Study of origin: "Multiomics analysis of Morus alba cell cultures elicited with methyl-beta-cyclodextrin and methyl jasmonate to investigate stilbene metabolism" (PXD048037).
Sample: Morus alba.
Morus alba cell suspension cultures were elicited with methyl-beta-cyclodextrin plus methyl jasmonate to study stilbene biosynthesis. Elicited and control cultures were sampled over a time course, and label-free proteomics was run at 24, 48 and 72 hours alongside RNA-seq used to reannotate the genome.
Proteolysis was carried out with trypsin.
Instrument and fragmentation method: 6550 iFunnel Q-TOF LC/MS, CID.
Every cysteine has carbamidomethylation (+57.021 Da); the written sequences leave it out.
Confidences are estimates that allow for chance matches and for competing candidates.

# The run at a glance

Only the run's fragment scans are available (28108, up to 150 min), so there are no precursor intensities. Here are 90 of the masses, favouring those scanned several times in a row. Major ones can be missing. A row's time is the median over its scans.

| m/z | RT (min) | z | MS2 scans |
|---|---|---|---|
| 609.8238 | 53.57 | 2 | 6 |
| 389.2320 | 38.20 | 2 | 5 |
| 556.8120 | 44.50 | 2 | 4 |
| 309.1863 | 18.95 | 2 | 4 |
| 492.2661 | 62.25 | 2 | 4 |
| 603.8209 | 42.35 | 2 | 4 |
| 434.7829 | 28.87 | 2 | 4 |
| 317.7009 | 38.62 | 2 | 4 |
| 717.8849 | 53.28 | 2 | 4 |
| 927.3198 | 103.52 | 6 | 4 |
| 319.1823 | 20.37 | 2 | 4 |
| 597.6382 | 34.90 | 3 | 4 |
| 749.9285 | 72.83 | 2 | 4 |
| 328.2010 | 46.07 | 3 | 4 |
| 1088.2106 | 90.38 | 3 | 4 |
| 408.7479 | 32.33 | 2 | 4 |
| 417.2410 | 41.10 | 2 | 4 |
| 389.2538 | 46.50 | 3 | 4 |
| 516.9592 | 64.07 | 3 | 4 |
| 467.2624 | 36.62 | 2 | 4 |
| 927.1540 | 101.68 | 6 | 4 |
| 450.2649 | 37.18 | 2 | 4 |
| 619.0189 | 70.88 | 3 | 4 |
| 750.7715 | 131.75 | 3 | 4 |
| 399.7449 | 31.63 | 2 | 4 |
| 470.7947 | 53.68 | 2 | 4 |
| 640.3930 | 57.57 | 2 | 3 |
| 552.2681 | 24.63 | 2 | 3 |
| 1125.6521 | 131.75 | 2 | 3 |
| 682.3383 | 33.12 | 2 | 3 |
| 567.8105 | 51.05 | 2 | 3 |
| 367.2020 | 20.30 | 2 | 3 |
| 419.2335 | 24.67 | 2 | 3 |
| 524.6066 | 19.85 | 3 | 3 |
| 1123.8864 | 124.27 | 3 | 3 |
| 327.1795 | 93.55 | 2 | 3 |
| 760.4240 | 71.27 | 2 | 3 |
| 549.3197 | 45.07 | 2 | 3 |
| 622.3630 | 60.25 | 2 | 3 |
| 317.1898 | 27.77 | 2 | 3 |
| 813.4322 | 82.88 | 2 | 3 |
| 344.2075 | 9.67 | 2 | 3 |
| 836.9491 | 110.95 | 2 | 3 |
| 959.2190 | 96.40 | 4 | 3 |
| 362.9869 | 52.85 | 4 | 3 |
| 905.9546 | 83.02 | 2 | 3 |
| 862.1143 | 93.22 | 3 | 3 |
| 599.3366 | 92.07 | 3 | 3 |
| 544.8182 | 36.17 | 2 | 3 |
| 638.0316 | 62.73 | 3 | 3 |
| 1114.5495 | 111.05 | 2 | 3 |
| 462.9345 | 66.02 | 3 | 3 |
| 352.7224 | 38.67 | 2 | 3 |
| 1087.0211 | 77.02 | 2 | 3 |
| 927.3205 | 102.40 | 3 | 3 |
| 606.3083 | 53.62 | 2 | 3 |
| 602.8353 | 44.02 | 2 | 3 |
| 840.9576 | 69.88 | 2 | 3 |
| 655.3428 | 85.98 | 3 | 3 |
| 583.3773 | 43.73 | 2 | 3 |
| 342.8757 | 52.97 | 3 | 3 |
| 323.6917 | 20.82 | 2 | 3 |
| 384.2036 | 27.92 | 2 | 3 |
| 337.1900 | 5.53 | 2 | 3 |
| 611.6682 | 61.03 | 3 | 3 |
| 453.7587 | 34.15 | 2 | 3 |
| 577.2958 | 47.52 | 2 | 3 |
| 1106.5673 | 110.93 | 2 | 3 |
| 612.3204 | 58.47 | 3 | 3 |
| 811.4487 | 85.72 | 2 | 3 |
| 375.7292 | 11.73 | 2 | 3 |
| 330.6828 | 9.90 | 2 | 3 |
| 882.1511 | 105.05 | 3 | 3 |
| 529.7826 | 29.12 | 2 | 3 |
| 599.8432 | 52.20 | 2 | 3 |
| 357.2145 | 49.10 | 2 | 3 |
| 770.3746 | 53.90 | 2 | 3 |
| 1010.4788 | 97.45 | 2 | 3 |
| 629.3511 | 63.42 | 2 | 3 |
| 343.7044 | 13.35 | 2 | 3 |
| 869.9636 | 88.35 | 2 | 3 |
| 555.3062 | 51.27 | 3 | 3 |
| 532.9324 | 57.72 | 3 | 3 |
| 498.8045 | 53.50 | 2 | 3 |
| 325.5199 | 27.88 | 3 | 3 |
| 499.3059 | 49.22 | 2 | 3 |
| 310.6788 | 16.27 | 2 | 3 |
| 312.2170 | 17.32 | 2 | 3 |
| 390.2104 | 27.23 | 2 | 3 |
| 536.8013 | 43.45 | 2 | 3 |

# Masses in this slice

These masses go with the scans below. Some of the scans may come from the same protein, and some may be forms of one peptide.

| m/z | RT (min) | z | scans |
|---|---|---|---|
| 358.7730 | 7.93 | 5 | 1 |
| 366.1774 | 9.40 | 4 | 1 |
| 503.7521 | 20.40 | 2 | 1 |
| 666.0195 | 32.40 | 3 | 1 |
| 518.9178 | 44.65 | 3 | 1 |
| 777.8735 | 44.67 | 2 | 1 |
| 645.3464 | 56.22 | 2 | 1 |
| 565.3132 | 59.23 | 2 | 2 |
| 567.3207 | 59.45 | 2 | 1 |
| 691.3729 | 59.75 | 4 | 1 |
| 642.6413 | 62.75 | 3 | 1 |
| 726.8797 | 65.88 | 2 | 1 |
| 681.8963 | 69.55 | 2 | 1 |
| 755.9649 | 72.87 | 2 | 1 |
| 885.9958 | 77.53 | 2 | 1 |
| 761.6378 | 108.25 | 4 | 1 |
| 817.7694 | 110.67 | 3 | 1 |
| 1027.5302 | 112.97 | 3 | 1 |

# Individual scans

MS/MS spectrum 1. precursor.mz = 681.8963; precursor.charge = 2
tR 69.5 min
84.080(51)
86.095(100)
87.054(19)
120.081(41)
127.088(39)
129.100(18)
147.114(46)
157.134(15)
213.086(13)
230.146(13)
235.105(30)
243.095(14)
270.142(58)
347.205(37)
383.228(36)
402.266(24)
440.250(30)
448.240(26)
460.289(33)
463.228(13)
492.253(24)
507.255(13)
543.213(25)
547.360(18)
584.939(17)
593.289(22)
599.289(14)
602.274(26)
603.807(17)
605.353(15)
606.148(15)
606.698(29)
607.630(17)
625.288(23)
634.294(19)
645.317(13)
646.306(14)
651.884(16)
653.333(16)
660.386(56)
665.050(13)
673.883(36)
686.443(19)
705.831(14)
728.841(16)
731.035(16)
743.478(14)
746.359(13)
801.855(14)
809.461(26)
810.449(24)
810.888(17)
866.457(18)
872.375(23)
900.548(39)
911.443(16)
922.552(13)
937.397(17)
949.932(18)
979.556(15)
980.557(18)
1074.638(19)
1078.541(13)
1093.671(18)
Possible identities:
1. FSGK(carb)DVILIATR [0.30]
2. other [0.70]
Source protein: 40S ribosomal protein S7 (L484_019950, W9R7J6, Morus notabilis), if the peptide is right
Fragment ions:
* 86.095 = immonium L/I
* 120.081 = immonium F
* 235.105 = b2
* 347.205 = y3
* 460.289 = y4
* 463.228 = b4
* 686.443 = y6
* 900.548 = y8

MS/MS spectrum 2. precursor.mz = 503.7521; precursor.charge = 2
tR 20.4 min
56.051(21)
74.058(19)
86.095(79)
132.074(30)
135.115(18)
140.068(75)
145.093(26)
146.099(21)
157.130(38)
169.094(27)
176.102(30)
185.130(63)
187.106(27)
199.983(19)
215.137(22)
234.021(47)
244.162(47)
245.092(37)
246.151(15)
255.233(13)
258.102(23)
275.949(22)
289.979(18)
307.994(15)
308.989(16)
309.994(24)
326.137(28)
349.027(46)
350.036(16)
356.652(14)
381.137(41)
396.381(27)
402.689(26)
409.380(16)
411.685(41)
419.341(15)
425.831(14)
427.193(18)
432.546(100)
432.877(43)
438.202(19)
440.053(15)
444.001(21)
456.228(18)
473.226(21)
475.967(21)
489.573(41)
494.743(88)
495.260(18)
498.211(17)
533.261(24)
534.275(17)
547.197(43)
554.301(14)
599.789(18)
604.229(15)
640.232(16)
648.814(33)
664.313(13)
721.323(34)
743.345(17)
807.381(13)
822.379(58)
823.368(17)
Possible identities:
1. LATGMTADAR [0.98]
Source protein: Proteasome subunit alpha type-6 (L484_008166, W9SHH6, Morus notabilis)
Fragment ions:
* 86.095 = immonium L/I
* 157.130 = a2
* 185.130 = b2
* 246.151 = y2
* 402.689 = y8-H2O^2+
* 411.685 = y8^2+
* 438.202 = y9-H2O^2+
* 456.228 = b5-H2O
* 494.743 = precursor-H2O^2+
* 533.261 = y5
* 664.313 = y6
* 721.323 = y7
* 743.345 = b8-H2O
* 822.379 = y8

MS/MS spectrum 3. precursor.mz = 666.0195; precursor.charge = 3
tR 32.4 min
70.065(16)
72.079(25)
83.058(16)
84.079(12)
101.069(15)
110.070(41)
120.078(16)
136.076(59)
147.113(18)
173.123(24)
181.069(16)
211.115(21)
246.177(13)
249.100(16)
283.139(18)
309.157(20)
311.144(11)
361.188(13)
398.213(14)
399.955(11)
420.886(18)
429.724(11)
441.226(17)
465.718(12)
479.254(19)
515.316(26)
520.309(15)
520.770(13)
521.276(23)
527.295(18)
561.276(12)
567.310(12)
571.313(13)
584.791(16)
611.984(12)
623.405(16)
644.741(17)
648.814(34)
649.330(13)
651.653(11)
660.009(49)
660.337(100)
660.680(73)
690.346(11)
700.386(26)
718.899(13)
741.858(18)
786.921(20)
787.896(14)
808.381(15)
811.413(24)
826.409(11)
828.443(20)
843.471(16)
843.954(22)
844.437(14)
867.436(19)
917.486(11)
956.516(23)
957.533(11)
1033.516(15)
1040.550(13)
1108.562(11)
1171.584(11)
Possible identities:
1. YFLHQHTIQQGQPATVK [0.99]
Source protein: Proteasome subunit beta (L484_019878, W9S9W3, Morus notabilis)
Fragment ions:
* 70.065 = immonium P
* 72.079 = immonium V
* 101.069 = immonium Q
* 110.070 = immonium H
* 120.078 = immonium F
* 136.076 = immonium Y
* 147.113 = y1
* 246.177 = y2
* 283.139 = a2
* 311.144 = b2
* 515.316 = y5
* 520.770 = b8^2+
* 561.276 = b4
* 584.791 = b9^2+
* 660.009 = precursor-H2O^3+
* 660.337 = precursor-NH3^3+
* 700.386 = y7
* 786.921 = y14^2+
* 808.381 = b6-H2O
* 826.409 = b6
* 828.443 = y8
* 843.471 = y15^2+
* 867.436 = b15-NH3^2+
* 956.516 = y9
* 1040.550 = b8

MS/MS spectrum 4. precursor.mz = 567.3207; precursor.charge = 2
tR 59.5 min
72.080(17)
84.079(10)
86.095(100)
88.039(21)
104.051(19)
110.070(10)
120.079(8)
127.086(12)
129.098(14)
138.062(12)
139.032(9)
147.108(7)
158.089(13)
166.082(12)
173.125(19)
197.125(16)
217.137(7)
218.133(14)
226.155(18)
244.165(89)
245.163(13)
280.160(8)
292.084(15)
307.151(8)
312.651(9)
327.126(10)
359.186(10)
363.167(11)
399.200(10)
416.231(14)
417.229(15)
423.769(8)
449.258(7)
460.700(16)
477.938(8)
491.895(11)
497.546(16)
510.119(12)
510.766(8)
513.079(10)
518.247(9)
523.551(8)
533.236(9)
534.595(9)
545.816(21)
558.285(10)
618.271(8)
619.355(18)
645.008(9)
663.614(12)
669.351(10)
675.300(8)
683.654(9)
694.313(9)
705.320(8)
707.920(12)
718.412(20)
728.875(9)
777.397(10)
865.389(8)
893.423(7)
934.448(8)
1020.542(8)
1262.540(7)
Possible identities:
1. IMK(carb)VFLDPK [0.90]
Source protein: 40S ribosomal protein S7 (L484_019950, W9R7J6, Morus notabilis)
Fragment ions:
* 72.080 = immonium V
* 84.079 = immonium K-NH3
* 86.095 = immonium L/I
* 88.039 = immonium D
* 104.051 = immonium M
* 120.079 = immonium F
* 217.137 = a2
* 226.155 = y2-H2O
* 244.165 = y2
* 359.186 = y3
* 399.200 = b3-NH3
* 416.231 = b3
* 619.355 = y5
* 718.412 = y6
* 1020.542 = y8

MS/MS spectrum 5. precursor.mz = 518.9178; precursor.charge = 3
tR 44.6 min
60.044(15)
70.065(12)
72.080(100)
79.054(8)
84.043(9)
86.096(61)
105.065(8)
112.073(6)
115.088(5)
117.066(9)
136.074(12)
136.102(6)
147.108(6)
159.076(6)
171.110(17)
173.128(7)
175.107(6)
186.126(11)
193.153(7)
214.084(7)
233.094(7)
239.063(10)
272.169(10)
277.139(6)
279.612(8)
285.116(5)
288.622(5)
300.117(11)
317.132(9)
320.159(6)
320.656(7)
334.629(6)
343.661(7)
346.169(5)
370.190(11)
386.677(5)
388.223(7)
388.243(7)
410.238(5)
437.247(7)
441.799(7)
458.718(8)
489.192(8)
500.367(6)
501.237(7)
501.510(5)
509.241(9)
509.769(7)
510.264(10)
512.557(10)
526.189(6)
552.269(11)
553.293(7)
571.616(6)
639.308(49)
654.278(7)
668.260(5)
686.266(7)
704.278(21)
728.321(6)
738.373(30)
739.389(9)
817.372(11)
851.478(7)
Possible identities:
1. SGSAADSQIVSDYVR [0.90]
Source protein: Proteasome subunit beta (L484_019878, W9S9W3, Morus notabilis)
Fragment ions:
* 60.044 = a1
* 72.080 = immonium V
* 84.043 = immonium Q-NH3
* 86.096 = immonium L/I
* 117.066 = a2
* 136.074 = immonium Y
* 159.076 = internal SA
* 214.084 = b3-H2O
* 285.116 = b4-H2O
* 320.159 = y5^2+
* 437.247 = y3
* 489.192 = b6
* 552.269 = y4
* 639.308 = y5
* 686.266 = b8-H2O
* 704.278 = b8
* 738.373 = y6
* 817.372 = b9
* 851.478 = y7

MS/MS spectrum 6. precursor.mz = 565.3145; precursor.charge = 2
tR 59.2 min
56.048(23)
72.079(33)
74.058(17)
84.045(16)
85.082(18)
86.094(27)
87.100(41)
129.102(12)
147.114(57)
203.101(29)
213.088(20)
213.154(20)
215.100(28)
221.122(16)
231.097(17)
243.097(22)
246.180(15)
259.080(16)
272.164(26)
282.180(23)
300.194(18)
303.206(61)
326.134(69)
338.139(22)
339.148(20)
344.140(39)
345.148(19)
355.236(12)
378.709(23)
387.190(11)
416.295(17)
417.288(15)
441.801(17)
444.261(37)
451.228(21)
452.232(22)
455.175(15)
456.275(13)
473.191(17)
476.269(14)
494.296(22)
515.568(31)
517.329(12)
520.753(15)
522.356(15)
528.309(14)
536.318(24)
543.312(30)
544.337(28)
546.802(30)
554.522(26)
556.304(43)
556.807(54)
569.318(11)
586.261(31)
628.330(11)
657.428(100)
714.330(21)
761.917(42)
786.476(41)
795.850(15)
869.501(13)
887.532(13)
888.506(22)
Possible identities:
1. (fo)-DVTELQIGVK [0.85]
2. other [0.15]
Source protein: peptidylprolyl isomerase (L484_015820, W9RP68, Morus notabilis)
Fragment ions:
* 72.079 = immonium V
* 84.045 = immonium E-H2O
* 86.094 = immonium L/I
* 129.102 = y1-H2O
* 147.114 = y1
* 203.101 = internal TE-CO
* 213.088 = internal TE-H2O
* 215.100 = a2
* 231.097 = internal TE
* 243.097 = b2
* 246.180 = y2
* 303.206 = y3
* 326.134 = b3-H2O
* 344.140 = b3
* 355.236 = internal LQI
* 444.261 = y8^2+
* 455.175 = b4-H2O
* 473.191 = b4
* 544.337 = y5
* 556.304 = precursor-H2O^2+
* 556.807 = precursor-H2O^2+ M+1
* 586.261 = b5
* 657.428 = y6
* 714.330 = b6
* 786.476 = y7
* 869.501 = y8-H2O
* 887.532 = y8

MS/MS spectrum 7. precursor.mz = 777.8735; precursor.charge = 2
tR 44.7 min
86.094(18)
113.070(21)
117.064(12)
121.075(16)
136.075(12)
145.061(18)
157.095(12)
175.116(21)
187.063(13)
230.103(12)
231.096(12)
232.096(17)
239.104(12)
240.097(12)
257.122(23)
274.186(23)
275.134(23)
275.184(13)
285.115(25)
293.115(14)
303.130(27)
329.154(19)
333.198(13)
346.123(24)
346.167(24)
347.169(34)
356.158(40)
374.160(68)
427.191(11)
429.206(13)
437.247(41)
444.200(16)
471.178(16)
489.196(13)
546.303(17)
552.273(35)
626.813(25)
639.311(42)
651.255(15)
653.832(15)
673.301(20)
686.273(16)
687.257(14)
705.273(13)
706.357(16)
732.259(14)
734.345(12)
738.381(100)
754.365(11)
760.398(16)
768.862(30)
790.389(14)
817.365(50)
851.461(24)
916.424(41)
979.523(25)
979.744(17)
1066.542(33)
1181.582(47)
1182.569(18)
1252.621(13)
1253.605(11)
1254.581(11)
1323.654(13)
Same neutral mass as scan 5, in a different charge state and at about the same time. Recurring here: scan 5's b6, b9, y3, y4, y5, y6 and y7.
Possible identities:
1. SGSAADSQIVSDYVR [0.99]
Source protein: Proteasome subunit beta (L484_019878, W9S9W3, Morus notabilis)
Fragment ions:
* 86.094 = immonium L/I
* 117.064 = a2
* 136.075 = immonium Y
* 145.061 = b2
* 175.116 = y1
* 232.096 = b3
* 274.186 = y2
* 275.134 = a4
* 285.115 = b4-H2O
* 303.130 = b4
* 356.158 = b5-H2O
* 374.160 = b5
* 437.247 = y3
* 471.178 = b6-H2O
* 489.196 = b6
* 552.273 = y4
* 626.813 = y11^2+
* 639.311 = y5
* 686.273 = b8-H2O
* 687.257 = b8-NH3
* 734.345 = y14^2+
* 738.381 = y6
* 768.862 = precursor-H2O^2+
* 817.365 = b9
* 851.461 = y7
* 916.424 = b10
* 979.523 = y8
* 1066.542 = y9
* 1181.582 = y10
* 1252.621 = y11
* 1323.654 = y12

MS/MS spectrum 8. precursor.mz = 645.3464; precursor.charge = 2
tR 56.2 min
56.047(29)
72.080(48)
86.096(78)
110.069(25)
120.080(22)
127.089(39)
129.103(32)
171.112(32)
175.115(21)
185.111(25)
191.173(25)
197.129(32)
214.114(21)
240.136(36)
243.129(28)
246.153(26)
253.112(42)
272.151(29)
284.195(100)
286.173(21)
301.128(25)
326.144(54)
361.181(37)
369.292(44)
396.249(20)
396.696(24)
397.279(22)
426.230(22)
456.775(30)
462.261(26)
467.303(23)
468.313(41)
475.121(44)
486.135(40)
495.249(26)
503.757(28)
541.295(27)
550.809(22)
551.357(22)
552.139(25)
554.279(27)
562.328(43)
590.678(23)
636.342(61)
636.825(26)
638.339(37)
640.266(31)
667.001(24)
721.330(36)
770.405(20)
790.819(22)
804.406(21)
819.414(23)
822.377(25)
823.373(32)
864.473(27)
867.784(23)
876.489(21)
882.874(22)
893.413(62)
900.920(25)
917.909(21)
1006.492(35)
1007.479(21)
Against scan 2, this peptide measures about 283.19 Da heavier. Recurring here: scan 2's y2, y7 and y8. Shifted by that mass: scan 2's b2 to 468.313 (b5 here).
Possible identities:
1. LGLLATGMTADAR [0.99]
Source protein: Proteasome subunit alpha type-6 (L484_008166, W9SHH6, Morus notabilis)
Fragment ions:
* 86.096 = immonium L/I
* 171.112 = b2
* 175.115 = y1
* 246.153 = y2
* 284.195 = b3
* 286.173 = internal LAT
* 361.181 = y3
* 397.279 = b4
* 468.313 = b5
* 495.249 = y10-NH3^2+
* 503.757 = y10^2+
* 551.357 = b6-H2O
* 636.342 = precursor-H2O^2+
* 636.825 = precursor-NH3^2+
* 721.330 = y7
* 822.377 = y8
* 893.413 = y9
* 1006.492 = y10

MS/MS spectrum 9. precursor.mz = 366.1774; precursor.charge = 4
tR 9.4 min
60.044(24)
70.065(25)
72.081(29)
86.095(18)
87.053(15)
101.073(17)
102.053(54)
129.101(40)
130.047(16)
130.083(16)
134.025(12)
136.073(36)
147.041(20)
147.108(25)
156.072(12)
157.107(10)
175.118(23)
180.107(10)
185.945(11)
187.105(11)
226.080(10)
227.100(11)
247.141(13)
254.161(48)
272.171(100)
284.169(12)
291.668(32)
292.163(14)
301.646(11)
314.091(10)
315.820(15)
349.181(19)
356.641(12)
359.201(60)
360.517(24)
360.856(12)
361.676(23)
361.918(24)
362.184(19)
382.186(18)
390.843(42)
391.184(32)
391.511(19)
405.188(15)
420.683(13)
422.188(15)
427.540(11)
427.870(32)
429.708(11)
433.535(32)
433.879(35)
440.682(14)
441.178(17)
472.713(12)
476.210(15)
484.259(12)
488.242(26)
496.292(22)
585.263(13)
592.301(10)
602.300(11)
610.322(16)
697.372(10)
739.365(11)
Possible identities:
1. YKPESCDVQAHK [0.99]
Source protein: peptidylprolyl isomerase (L484_015820, W9RP68, Morus notabilis)
Fragment ions:
* 60.044 = immonium S
* 70.065 = immonium P
* 72.081 = immonium V
* 102.053 = immonium E
* 129.101 = y1-H2O
* 130.083 = y1-NH3
* 136.073 = immonium Y
* 284.169 = y2
* 291.668 = y5^2+
* 292.163 = b2
* 349.181 = y6^2+
* 361.676 = precursor-H2O^4+
* 361.918 = precursor-NH3^4+
* 390.843 = y10^3+
* 420.683 = y7-NH3^2+
* 433.535 = y11^3+
* 440.682 = b7^2+
* 472.713 = y8^2+
Probable second peptide in the scan: RPLENESPR, 3+, precursor 366.53. Ions: y1 175.118, b2 254.161, y2 272.171, y3 359.201, y4 488.242, b5 610.322, b6 739.365

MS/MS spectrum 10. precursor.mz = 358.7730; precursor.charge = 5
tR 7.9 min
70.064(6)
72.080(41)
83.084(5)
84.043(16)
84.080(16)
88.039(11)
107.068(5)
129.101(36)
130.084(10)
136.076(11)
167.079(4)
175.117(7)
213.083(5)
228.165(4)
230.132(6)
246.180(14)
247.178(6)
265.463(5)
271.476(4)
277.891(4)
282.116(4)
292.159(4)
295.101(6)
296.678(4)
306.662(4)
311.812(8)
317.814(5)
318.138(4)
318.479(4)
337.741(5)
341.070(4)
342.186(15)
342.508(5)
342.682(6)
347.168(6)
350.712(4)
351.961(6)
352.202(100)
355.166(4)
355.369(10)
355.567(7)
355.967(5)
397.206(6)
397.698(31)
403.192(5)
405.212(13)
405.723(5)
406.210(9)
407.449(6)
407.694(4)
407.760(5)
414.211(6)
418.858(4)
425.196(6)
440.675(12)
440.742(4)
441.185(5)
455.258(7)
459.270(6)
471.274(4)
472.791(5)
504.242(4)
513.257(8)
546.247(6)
Possible identities:
1. YKPESCDVQAHKGDR [0.98]
Source protein: peptidylprolyl isomerase (L484_015820, W9RP68, Morus notabilis)
Fragment ions:
* 70.064 = immonium P
* 72.080 = immonium V
* 84.043 = immonium E-H2O
* 84.080 = immonium K-NH3
* 88.039 = immonium D
* 136.076 = immonium Y
* 175.117 = y1
* 306.662 = y5^2+
* 342.186 = y6^2+
* 342.508 = y9^3+
* 347.168 = y3
* 355.166 = precursor-H2O^5+
* 355.369 = precursor-NH3^5+
* 355.567 = precursor-NH3^5+ M+1
* 397.206 = y7-H2O^2+
* 397.698 = y7-NH3^2+
* 406.210 = y7^2+
* 440.675 = b7^2+
* 513.257 = y9^2+

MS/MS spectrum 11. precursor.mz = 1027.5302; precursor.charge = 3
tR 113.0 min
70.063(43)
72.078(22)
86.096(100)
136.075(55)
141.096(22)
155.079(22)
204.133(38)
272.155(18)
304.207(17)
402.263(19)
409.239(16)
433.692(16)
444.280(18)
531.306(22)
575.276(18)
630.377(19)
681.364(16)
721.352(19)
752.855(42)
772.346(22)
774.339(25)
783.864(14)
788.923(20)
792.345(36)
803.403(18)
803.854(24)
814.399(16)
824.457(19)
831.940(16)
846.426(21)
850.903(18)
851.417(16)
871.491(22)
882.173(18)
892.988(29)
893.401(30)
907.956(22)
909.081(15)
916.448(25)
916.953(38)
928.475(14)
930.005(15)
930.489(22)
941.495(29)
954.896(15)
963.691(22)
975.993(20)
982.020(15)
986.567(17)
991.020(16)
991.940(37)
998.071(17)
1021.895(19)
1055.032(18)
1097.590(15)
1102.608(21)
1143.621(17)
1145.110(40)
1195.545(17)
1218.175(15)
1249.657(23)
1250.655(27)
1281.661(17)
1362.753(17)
Possible identities: none found

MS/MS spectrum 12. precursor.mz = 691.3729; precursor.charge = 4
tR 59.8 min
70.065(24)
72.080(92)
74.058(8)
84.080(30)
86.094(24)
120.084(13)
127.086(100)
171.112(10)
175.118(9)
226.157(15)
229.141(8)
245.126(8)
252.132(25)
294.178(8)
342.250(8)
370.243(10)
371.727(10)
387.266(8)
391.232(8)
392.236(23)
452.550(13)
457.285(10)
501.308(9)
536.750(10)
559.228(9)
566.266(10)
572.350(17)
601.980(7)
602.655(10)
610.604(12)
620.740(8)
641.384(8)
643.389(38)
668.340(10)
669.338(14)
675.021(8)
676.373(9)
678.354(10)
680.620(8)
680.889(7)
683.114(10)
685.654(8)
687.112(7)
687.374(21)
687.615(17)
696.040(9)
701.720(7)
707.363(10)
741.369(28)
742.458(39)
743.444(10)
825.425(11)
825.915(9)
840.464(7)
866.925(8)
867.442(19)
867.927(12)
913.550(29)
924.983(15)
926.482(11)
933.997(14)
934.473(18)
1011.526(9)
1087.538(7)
Possible identities:
1. YFLHQHTIQQGQPATVK(carb)VAANLVR [0.40]
2. other [0.60]
Source protein: Proteasome subunit beta (L484_019878, W9S9W3, Morus notabilis), if the peptide is right
Fragment ions:
* 70.065 = immonium P
* 72.080 = immonium V
* 86.094 = immonium L/I
* 175.118 = y1
* 370.243 = y3-NH3
* 371.727 = y7^2+
* 387.266 = y3
* 457.285 = y8^2+
* 501.308 = y4
* 572.350 = y5
* 641.384 = y12^2+
* 643.389 = y6
* 668.340 = b11-H2O^2+
* 687.112 = precursor-NH3^4+
* 707.363 = b18^3+
* 741.369 = b12^2+
* 742.458 = y7
* 825.425 = b14^2+
* 866.925 = b15-H2O^2+
* 913.550 = y8

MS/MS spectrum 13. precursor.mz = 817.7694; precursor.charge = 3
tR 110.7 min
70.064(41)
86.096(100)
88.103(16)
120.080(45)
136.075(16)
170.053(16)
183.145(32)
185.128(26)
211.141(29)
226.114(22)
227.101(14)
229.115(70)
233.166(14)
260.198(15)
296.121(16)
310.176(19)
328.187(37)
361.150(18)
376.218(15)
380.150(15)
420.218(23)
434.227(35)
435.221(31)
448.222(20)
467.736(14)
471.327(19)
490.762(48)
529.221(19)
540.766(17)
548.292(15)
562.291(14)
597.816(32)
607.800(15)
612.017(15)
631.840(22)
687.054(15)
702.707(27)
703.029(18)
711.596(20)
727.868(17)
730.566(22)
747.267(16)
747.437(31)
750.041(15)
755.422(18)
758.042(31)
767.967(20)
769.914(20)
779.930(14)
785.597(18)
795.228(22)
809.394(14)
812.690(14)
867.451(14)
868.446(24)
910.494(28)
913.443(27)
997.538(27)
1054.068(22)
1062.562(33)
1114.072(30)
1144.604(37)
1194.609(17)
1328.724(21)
Possible identities:
1. EVVPQLSCPIALFSYYNPILK [0.99]
Source protein: Indole-3-glycerol phosphate lyase (L484_012558, W9QCL1, Morus notabilis)
Fragment ions:
* 70.064 = immonium P
* 86.096 = immonium L/I
* 120.080 = immonium F
* 136.075 = immonium Y
* 185.128 = internal IA
* 229.115 = b2
* 260.198 = y2
* 310.176 = b3-H2O
* 328.187 = b3
* 490.762 = y8-NH3^2+
* 747.437 = y6
* 910.494 = y7
* 913.443 = b8
* 997.538 = y8
* 1054.068 = y18-NH3^2+
* 1062.562 = y18^2+
* 1144.604 = y9
* 1194.609 = b11
* 1328.724 = y11

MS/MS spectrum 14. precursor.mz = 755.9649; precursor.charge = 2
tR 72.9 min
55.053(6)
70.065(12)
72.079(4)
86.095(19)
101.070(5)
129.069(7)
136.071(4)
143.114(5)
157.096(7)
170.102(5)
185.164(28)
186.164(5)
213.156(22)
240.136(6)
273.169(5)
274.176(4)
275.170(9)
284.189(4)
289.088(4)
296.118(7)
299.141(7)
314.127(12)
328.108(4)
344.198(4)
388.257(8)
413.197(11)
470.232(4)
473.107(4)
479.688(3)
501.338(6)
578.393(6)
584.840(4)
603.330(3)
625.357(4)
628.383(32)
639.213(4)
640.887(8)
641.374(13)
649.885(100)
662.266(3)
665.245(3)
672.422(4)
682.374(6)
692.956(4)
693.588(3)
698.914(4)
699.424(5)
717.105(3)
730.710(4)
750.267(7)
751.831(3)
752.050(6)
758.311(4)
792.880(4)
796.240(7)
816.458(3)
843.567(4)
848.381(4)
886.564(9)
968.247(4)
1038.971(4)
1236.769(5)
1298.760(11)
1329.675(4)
Possible identities:
1. IVPSEVTIK(carb)LLQK [0.80]
2. other [0.20]
Source protein: UMP-CMP kinase (L484_023892, W9RFW9, Morus notabilis), if the peptide is right
Fragment ions:
* 70.065 = immonium P
* 72.079 = immonium V
* 86.095 = immonium L/I
* 101.070 = immonium Q
* 185.164 = a2
* 213.156 = b2
* 275.170 = y2
* 388.257 = y3
* 501.338 = y4
* 625.357 = b6
* 640.887 = y11-H2O^2+
* 641.374 = y11-NH3^2+
* 649.885 = y11^2+
* 699.424 = y12^2+
* 886.564 = y7
* 1236.769 = b11
* 1298.760 = y11

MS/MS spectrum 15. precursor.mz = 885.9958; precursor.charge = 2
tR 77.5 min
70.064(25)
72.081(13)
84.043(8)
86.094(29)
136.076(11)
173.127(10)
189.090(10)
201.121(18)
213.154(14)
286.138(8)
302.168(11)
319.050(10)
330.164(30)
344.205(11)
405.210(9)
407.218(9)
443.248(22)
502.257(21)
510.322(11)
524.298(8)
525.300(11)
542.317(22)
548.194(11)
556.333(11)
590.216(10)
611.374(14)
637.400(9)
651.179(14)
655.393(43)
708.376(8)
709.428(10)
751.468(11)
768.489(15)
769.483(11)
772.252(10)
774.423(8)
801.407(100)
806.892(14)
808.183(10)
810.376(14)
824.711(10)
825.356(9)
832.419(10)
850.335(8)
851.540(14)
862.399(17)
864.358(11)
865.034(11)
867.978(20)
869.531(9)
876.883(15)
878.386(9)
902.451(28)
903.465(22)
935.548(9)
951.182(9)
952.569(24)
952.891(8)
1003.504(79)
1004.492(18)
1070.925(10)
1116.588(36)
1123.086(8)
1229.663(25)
Possible identities:
1. SIELVLLTTPTTPTER [0.99]
Source protein: Indole-3-glycerol phosphate lyase (L484_012558, W9QCL1, Morus notabilis)
Fragment ions:
* 70.064 = immonium P
* 72.081 = immonium V
* 84.043 = immonium E-H2O
* 86.094 = immonium L/I
* 173.127 = a2
* 201.121 = b2
* 302.168 = a3
* 330.164 = b3
* 405.210 = y3
* 443.248 = b4
* 502.257 = y4
* 524.298 = b5-H2O
* 542.317 = b5
* 637.400 = b6-H2O
* 655.393 = b6
* 768.489 = b7
* 801.407 = y7
* 851.540 = b8-H2O
* 869.531 = b8
* 902.451 = y8
* 952.569 = b9-H2O
* 1003.504 = y9
* 1116.588 = y10
* 1229.663 = y11

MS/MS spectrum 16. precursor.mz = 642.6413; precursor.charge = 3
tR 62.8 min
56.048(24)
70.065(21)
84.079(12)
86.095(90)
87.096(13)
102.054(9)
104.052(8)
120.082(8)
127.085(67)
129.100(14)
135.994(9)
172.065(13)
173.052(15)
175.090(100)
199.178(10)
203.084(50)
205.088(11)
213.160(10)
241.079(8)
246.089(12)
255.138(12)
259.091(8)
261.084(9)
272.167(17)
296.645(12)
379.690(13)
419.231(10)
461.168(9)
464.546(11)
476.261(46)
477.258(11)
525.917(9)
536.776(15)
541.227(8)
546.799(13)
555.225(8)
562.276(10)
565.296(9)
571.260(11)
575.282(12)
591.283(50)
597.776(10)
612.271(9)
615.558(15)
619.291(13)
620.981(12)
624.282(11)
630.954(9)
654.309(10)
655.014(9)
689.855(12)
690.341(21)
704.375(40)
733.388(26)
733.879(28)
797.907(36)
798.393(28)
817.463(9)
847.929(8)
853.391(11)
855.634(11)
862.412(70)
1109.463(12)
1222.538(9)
Possible identities:
1. AMEESGNDKFLIDGFPR [0.99]
Source protein: UMP-CMP kinase (L484_023892, W9RFW9, Morus notabilis)
Fragment ions:
* 70.065 = immonium P
* 86.095 = immonium L/I
* 102.054 = immonium E
* 104.052 = immonium M
* 120.082 = immonium F
* 175.090 = a2
* 203.084 = b2
* 241.079 = internal EE-H2O
* 259.091 = internal EE
* 272.167 = y2
* 461.168 = b4
* 476.261 = y4
* 555.225 = b10^2+
* 575.282 = y15^3+
* 591.283 = y5
* 689.855 = y12^2+
* 704.375 = y6
* 733.388 = y13^2+
* 797.907 = y14^2+
* 817.463 = y7
* 862.412 = y15^2+
* 1109.463 = b10
* 1222.538 = b11

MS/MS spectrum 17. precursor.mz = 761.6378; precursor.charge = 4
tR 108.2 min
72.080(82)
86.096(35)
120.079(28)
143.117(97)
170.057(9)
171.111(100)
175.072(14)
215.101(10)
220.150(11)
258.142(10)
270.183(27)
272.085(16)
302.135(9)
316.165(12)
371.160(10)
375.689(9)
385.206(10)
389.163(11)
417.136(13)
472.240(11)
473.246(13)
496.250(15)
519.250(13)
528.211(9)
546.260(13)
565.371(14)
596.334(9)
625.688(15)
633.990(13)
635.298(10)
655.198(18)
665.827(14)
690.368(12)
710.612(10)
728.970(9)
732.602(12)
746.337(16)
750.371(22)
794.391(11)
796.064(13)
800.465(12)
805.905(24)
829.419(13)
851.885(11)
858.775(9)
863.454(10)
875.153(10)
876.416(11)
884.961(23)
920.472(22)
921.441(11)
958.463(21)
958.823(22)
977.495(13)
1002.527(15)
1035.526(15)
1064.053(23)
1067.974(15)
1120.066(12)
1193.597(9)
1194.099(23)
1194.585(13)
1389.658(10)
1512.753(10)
Possible identities:
1. AVVDSSVFNGDLASAVNHIFHLPETFEK [0.90]
Source protein: SHSP domain-containing protein (L484_005028, W9RNY1, Morus notabilis)
Fragment ions:
* 72.080 = immonium V
* 86.096 = immonium L/I
* 120.079 = immonium F
* 143.117 = a2
* 171.111 = b2
* 175.072 = internal SS
* 215.101 = internal VD
* 258.142 = y2-H2O
* 270.183 = b3
* 302.135 = internal VDS
* 375.689 = y6^2+
* 385.206 = b4
* 389.163 = internal VDSS
* 472.240 = b5
* 635.298 = y5-H2O
* 690.368 = y11-H2O^2+
* 750.371 = y6
* 796.064 = y21^3+
* 805.905 = y13^2+
* 863.454 = y7
* 884.961 = y15^2+
* 920.472 = y16^2+
* 958.463 = y26^3+
* 1120.066 = y20^2+
* 1193.597 = y21^2+
* 1194.099 = y21^2+ M+1

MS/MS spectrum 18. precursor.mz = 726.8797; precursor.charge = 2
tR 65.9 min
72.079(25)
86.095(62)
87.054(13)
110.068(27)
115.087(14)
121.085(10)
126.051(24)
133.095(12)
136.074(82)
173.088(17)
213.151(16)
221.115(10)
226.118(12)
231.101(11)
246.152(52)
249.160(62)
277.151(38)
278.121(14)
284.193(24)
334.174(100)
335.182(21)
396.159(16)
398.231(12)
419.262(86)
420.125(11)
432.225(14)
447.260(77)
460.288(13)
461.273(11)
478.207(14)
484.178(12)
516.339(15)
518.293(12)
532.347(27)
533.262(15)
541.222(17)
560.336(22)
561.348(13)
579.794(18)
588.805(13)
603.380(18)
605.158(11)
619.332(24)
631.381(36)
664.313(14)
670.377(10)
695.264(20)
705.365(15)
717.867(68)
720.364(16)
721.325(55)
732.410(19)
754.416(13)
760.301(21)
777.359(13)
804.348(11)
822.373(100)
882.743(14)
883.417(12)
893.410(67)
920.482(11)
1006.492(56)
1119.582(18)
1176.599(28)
Against scan 8, this peptide measures about 163.07 Da heavier. Shared peaks include scan 8's y2, y7, y8, y9 and y10. Moved by the same mass: that scan's b2 to 334.174 (b3 here), b3 to 447.260 (b4 here), b4 to 560.336 (b5 here), b5 to 631.381 (b6 here).
Possible identities:
1. YLGLLATGMTADAR [0.99]
Source protein: Proteasome subunit alpha type-6 (L484_008166, W9SHH6, Morus notabilis)
Fragment ions:
* 86.095 = immonium L/I
* 136.074 = immonium Y
* 246.152 = y2
* 249.160 = a2
* 277.151 = b2
* 284.193 = internal LGL
* 334.174 = b3
* 419.262 = a4
* 432.225 = y4
* 447.260 = b4
* 532.347 = a5
* 533.262 = y5
* 560.336 = b5
* 579.794 = y12-H2O^2+
* 588.805 = y12^2+
* 603.380 = a6
* 631.381 = b6
* 664.313 = y6
* 717.867 = precursor-H2O^2+
* 721.325 = y7
* 804.348 = y8-H2O
* 822.373 = y8
* 893.410 = y9
* 920.482 = b9
* 1006.492 = y10
* 1119.582 = y11
* 1176.599 = y12

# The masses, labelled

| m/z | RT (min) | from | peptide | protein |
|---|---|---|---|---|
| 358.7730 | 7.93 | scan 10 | YKPESCDVQAHKGDR | peptidylprolyl isomerase (W9RP68) |
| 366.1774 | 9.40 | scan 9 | YKPESCDVQAHK | peptidylprolyl isomerase (W9RP68) |
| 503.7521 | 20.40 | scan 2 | LATGMTADAR | Proteasome subunit alpha type-6 (W9SHH6) |
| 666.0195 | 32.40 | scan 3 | YFLHQHTIQQGQPATVK | Proteasome subunit beta (W9S9W3) |
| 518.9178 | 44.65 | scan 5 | SGSAADSQIVSDYVR | Proteasome subunit beta (W9S9W3) |
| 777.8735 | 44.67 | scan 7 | SGSAADSQIVSDYVR | Proteasome subunit beta (W9S9W3) |
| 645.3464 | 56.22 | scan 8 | LGLLATGMTADAR | Proteasome subunit alpha type-6 (W9SHH6) |
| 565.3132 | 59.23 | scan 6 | (fo)-DVTELQIGVK | peptidylprolyl isomerase (W9RP68) |
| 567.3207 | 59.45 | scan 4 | IMK(carb)VFLDPK | 40S ribosomal protein S7 (W9R7J6) |
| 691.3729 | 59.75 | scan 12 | YFLHQHTIQQGQPATVK(carb)VAANLVR (only a guess) | Proteasome subunit beta (W9S9W3), if the peptide is right |
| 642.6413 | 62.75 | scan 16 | AMEESGNDKFLIDGFPR | UMP-CMP kinase (W9RFW9) |
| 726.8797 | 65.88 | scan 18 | YLGLLATGMTADAR | Proteasome subunit alpha type-6 (W9SHH6) |
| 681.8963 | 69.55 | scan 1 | FSGK(carb)DVILIATR (only a guess) | 40S ribosomal protein S7 (W9R7J6), if the peptide is right |
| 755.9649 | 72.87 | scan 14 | IVPSEVTIK(carb)LLQK (uncertain) | UMP-CMP kinase (W9RFW9), if the peptide is right |
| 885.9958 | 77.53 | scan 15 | SIELVLLTTPTTPTER | Indole-3-glycerol phosphate lyase (W9QCL1) |
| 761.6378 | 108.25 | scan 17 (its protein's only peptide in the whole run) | AVVDSSVFNGDLASAVNHIFHLPETFEK | SHSP domain-containing protein (W9RNY1) (rests on one peptide) |
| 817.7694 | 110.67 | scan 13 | EVVPQLSCPIALFSYYNPILK | Indole-3-glycerol phosphate lyase (W9QCL1) |
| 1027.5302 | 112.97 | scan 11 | unknown | - |

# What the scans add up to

- Scans 2, 8 and 18: 3 peptides of Proteasome subunit alpha type-6 (L484_008166, W9SHH6, Morus notabilis). These scans cover residues 128-141 of its 299 residues.
- Scans 3, 5 and 7: 2 peptides of Proteasome subunit beta (L484_019878, W9S9W3, Morus notabilis). These scans cover residues 62-93 of its 245 residues. Scan 12 may belong here too.
- Scans 6, 9 and 10: 3 peptides of peptidylprolyl isomerase (L484_015820, W9RP68, Morus notabilis). These scans cover residues 28-52 of its 152 residues.
- Scans 13 and 15: 2 peptides of Indole-3-glycerol phosphate lyase (L484_012558, W9QCL1, Morus notabilis). These scans cover residues 161-181 and 220-235 of its 339 residues.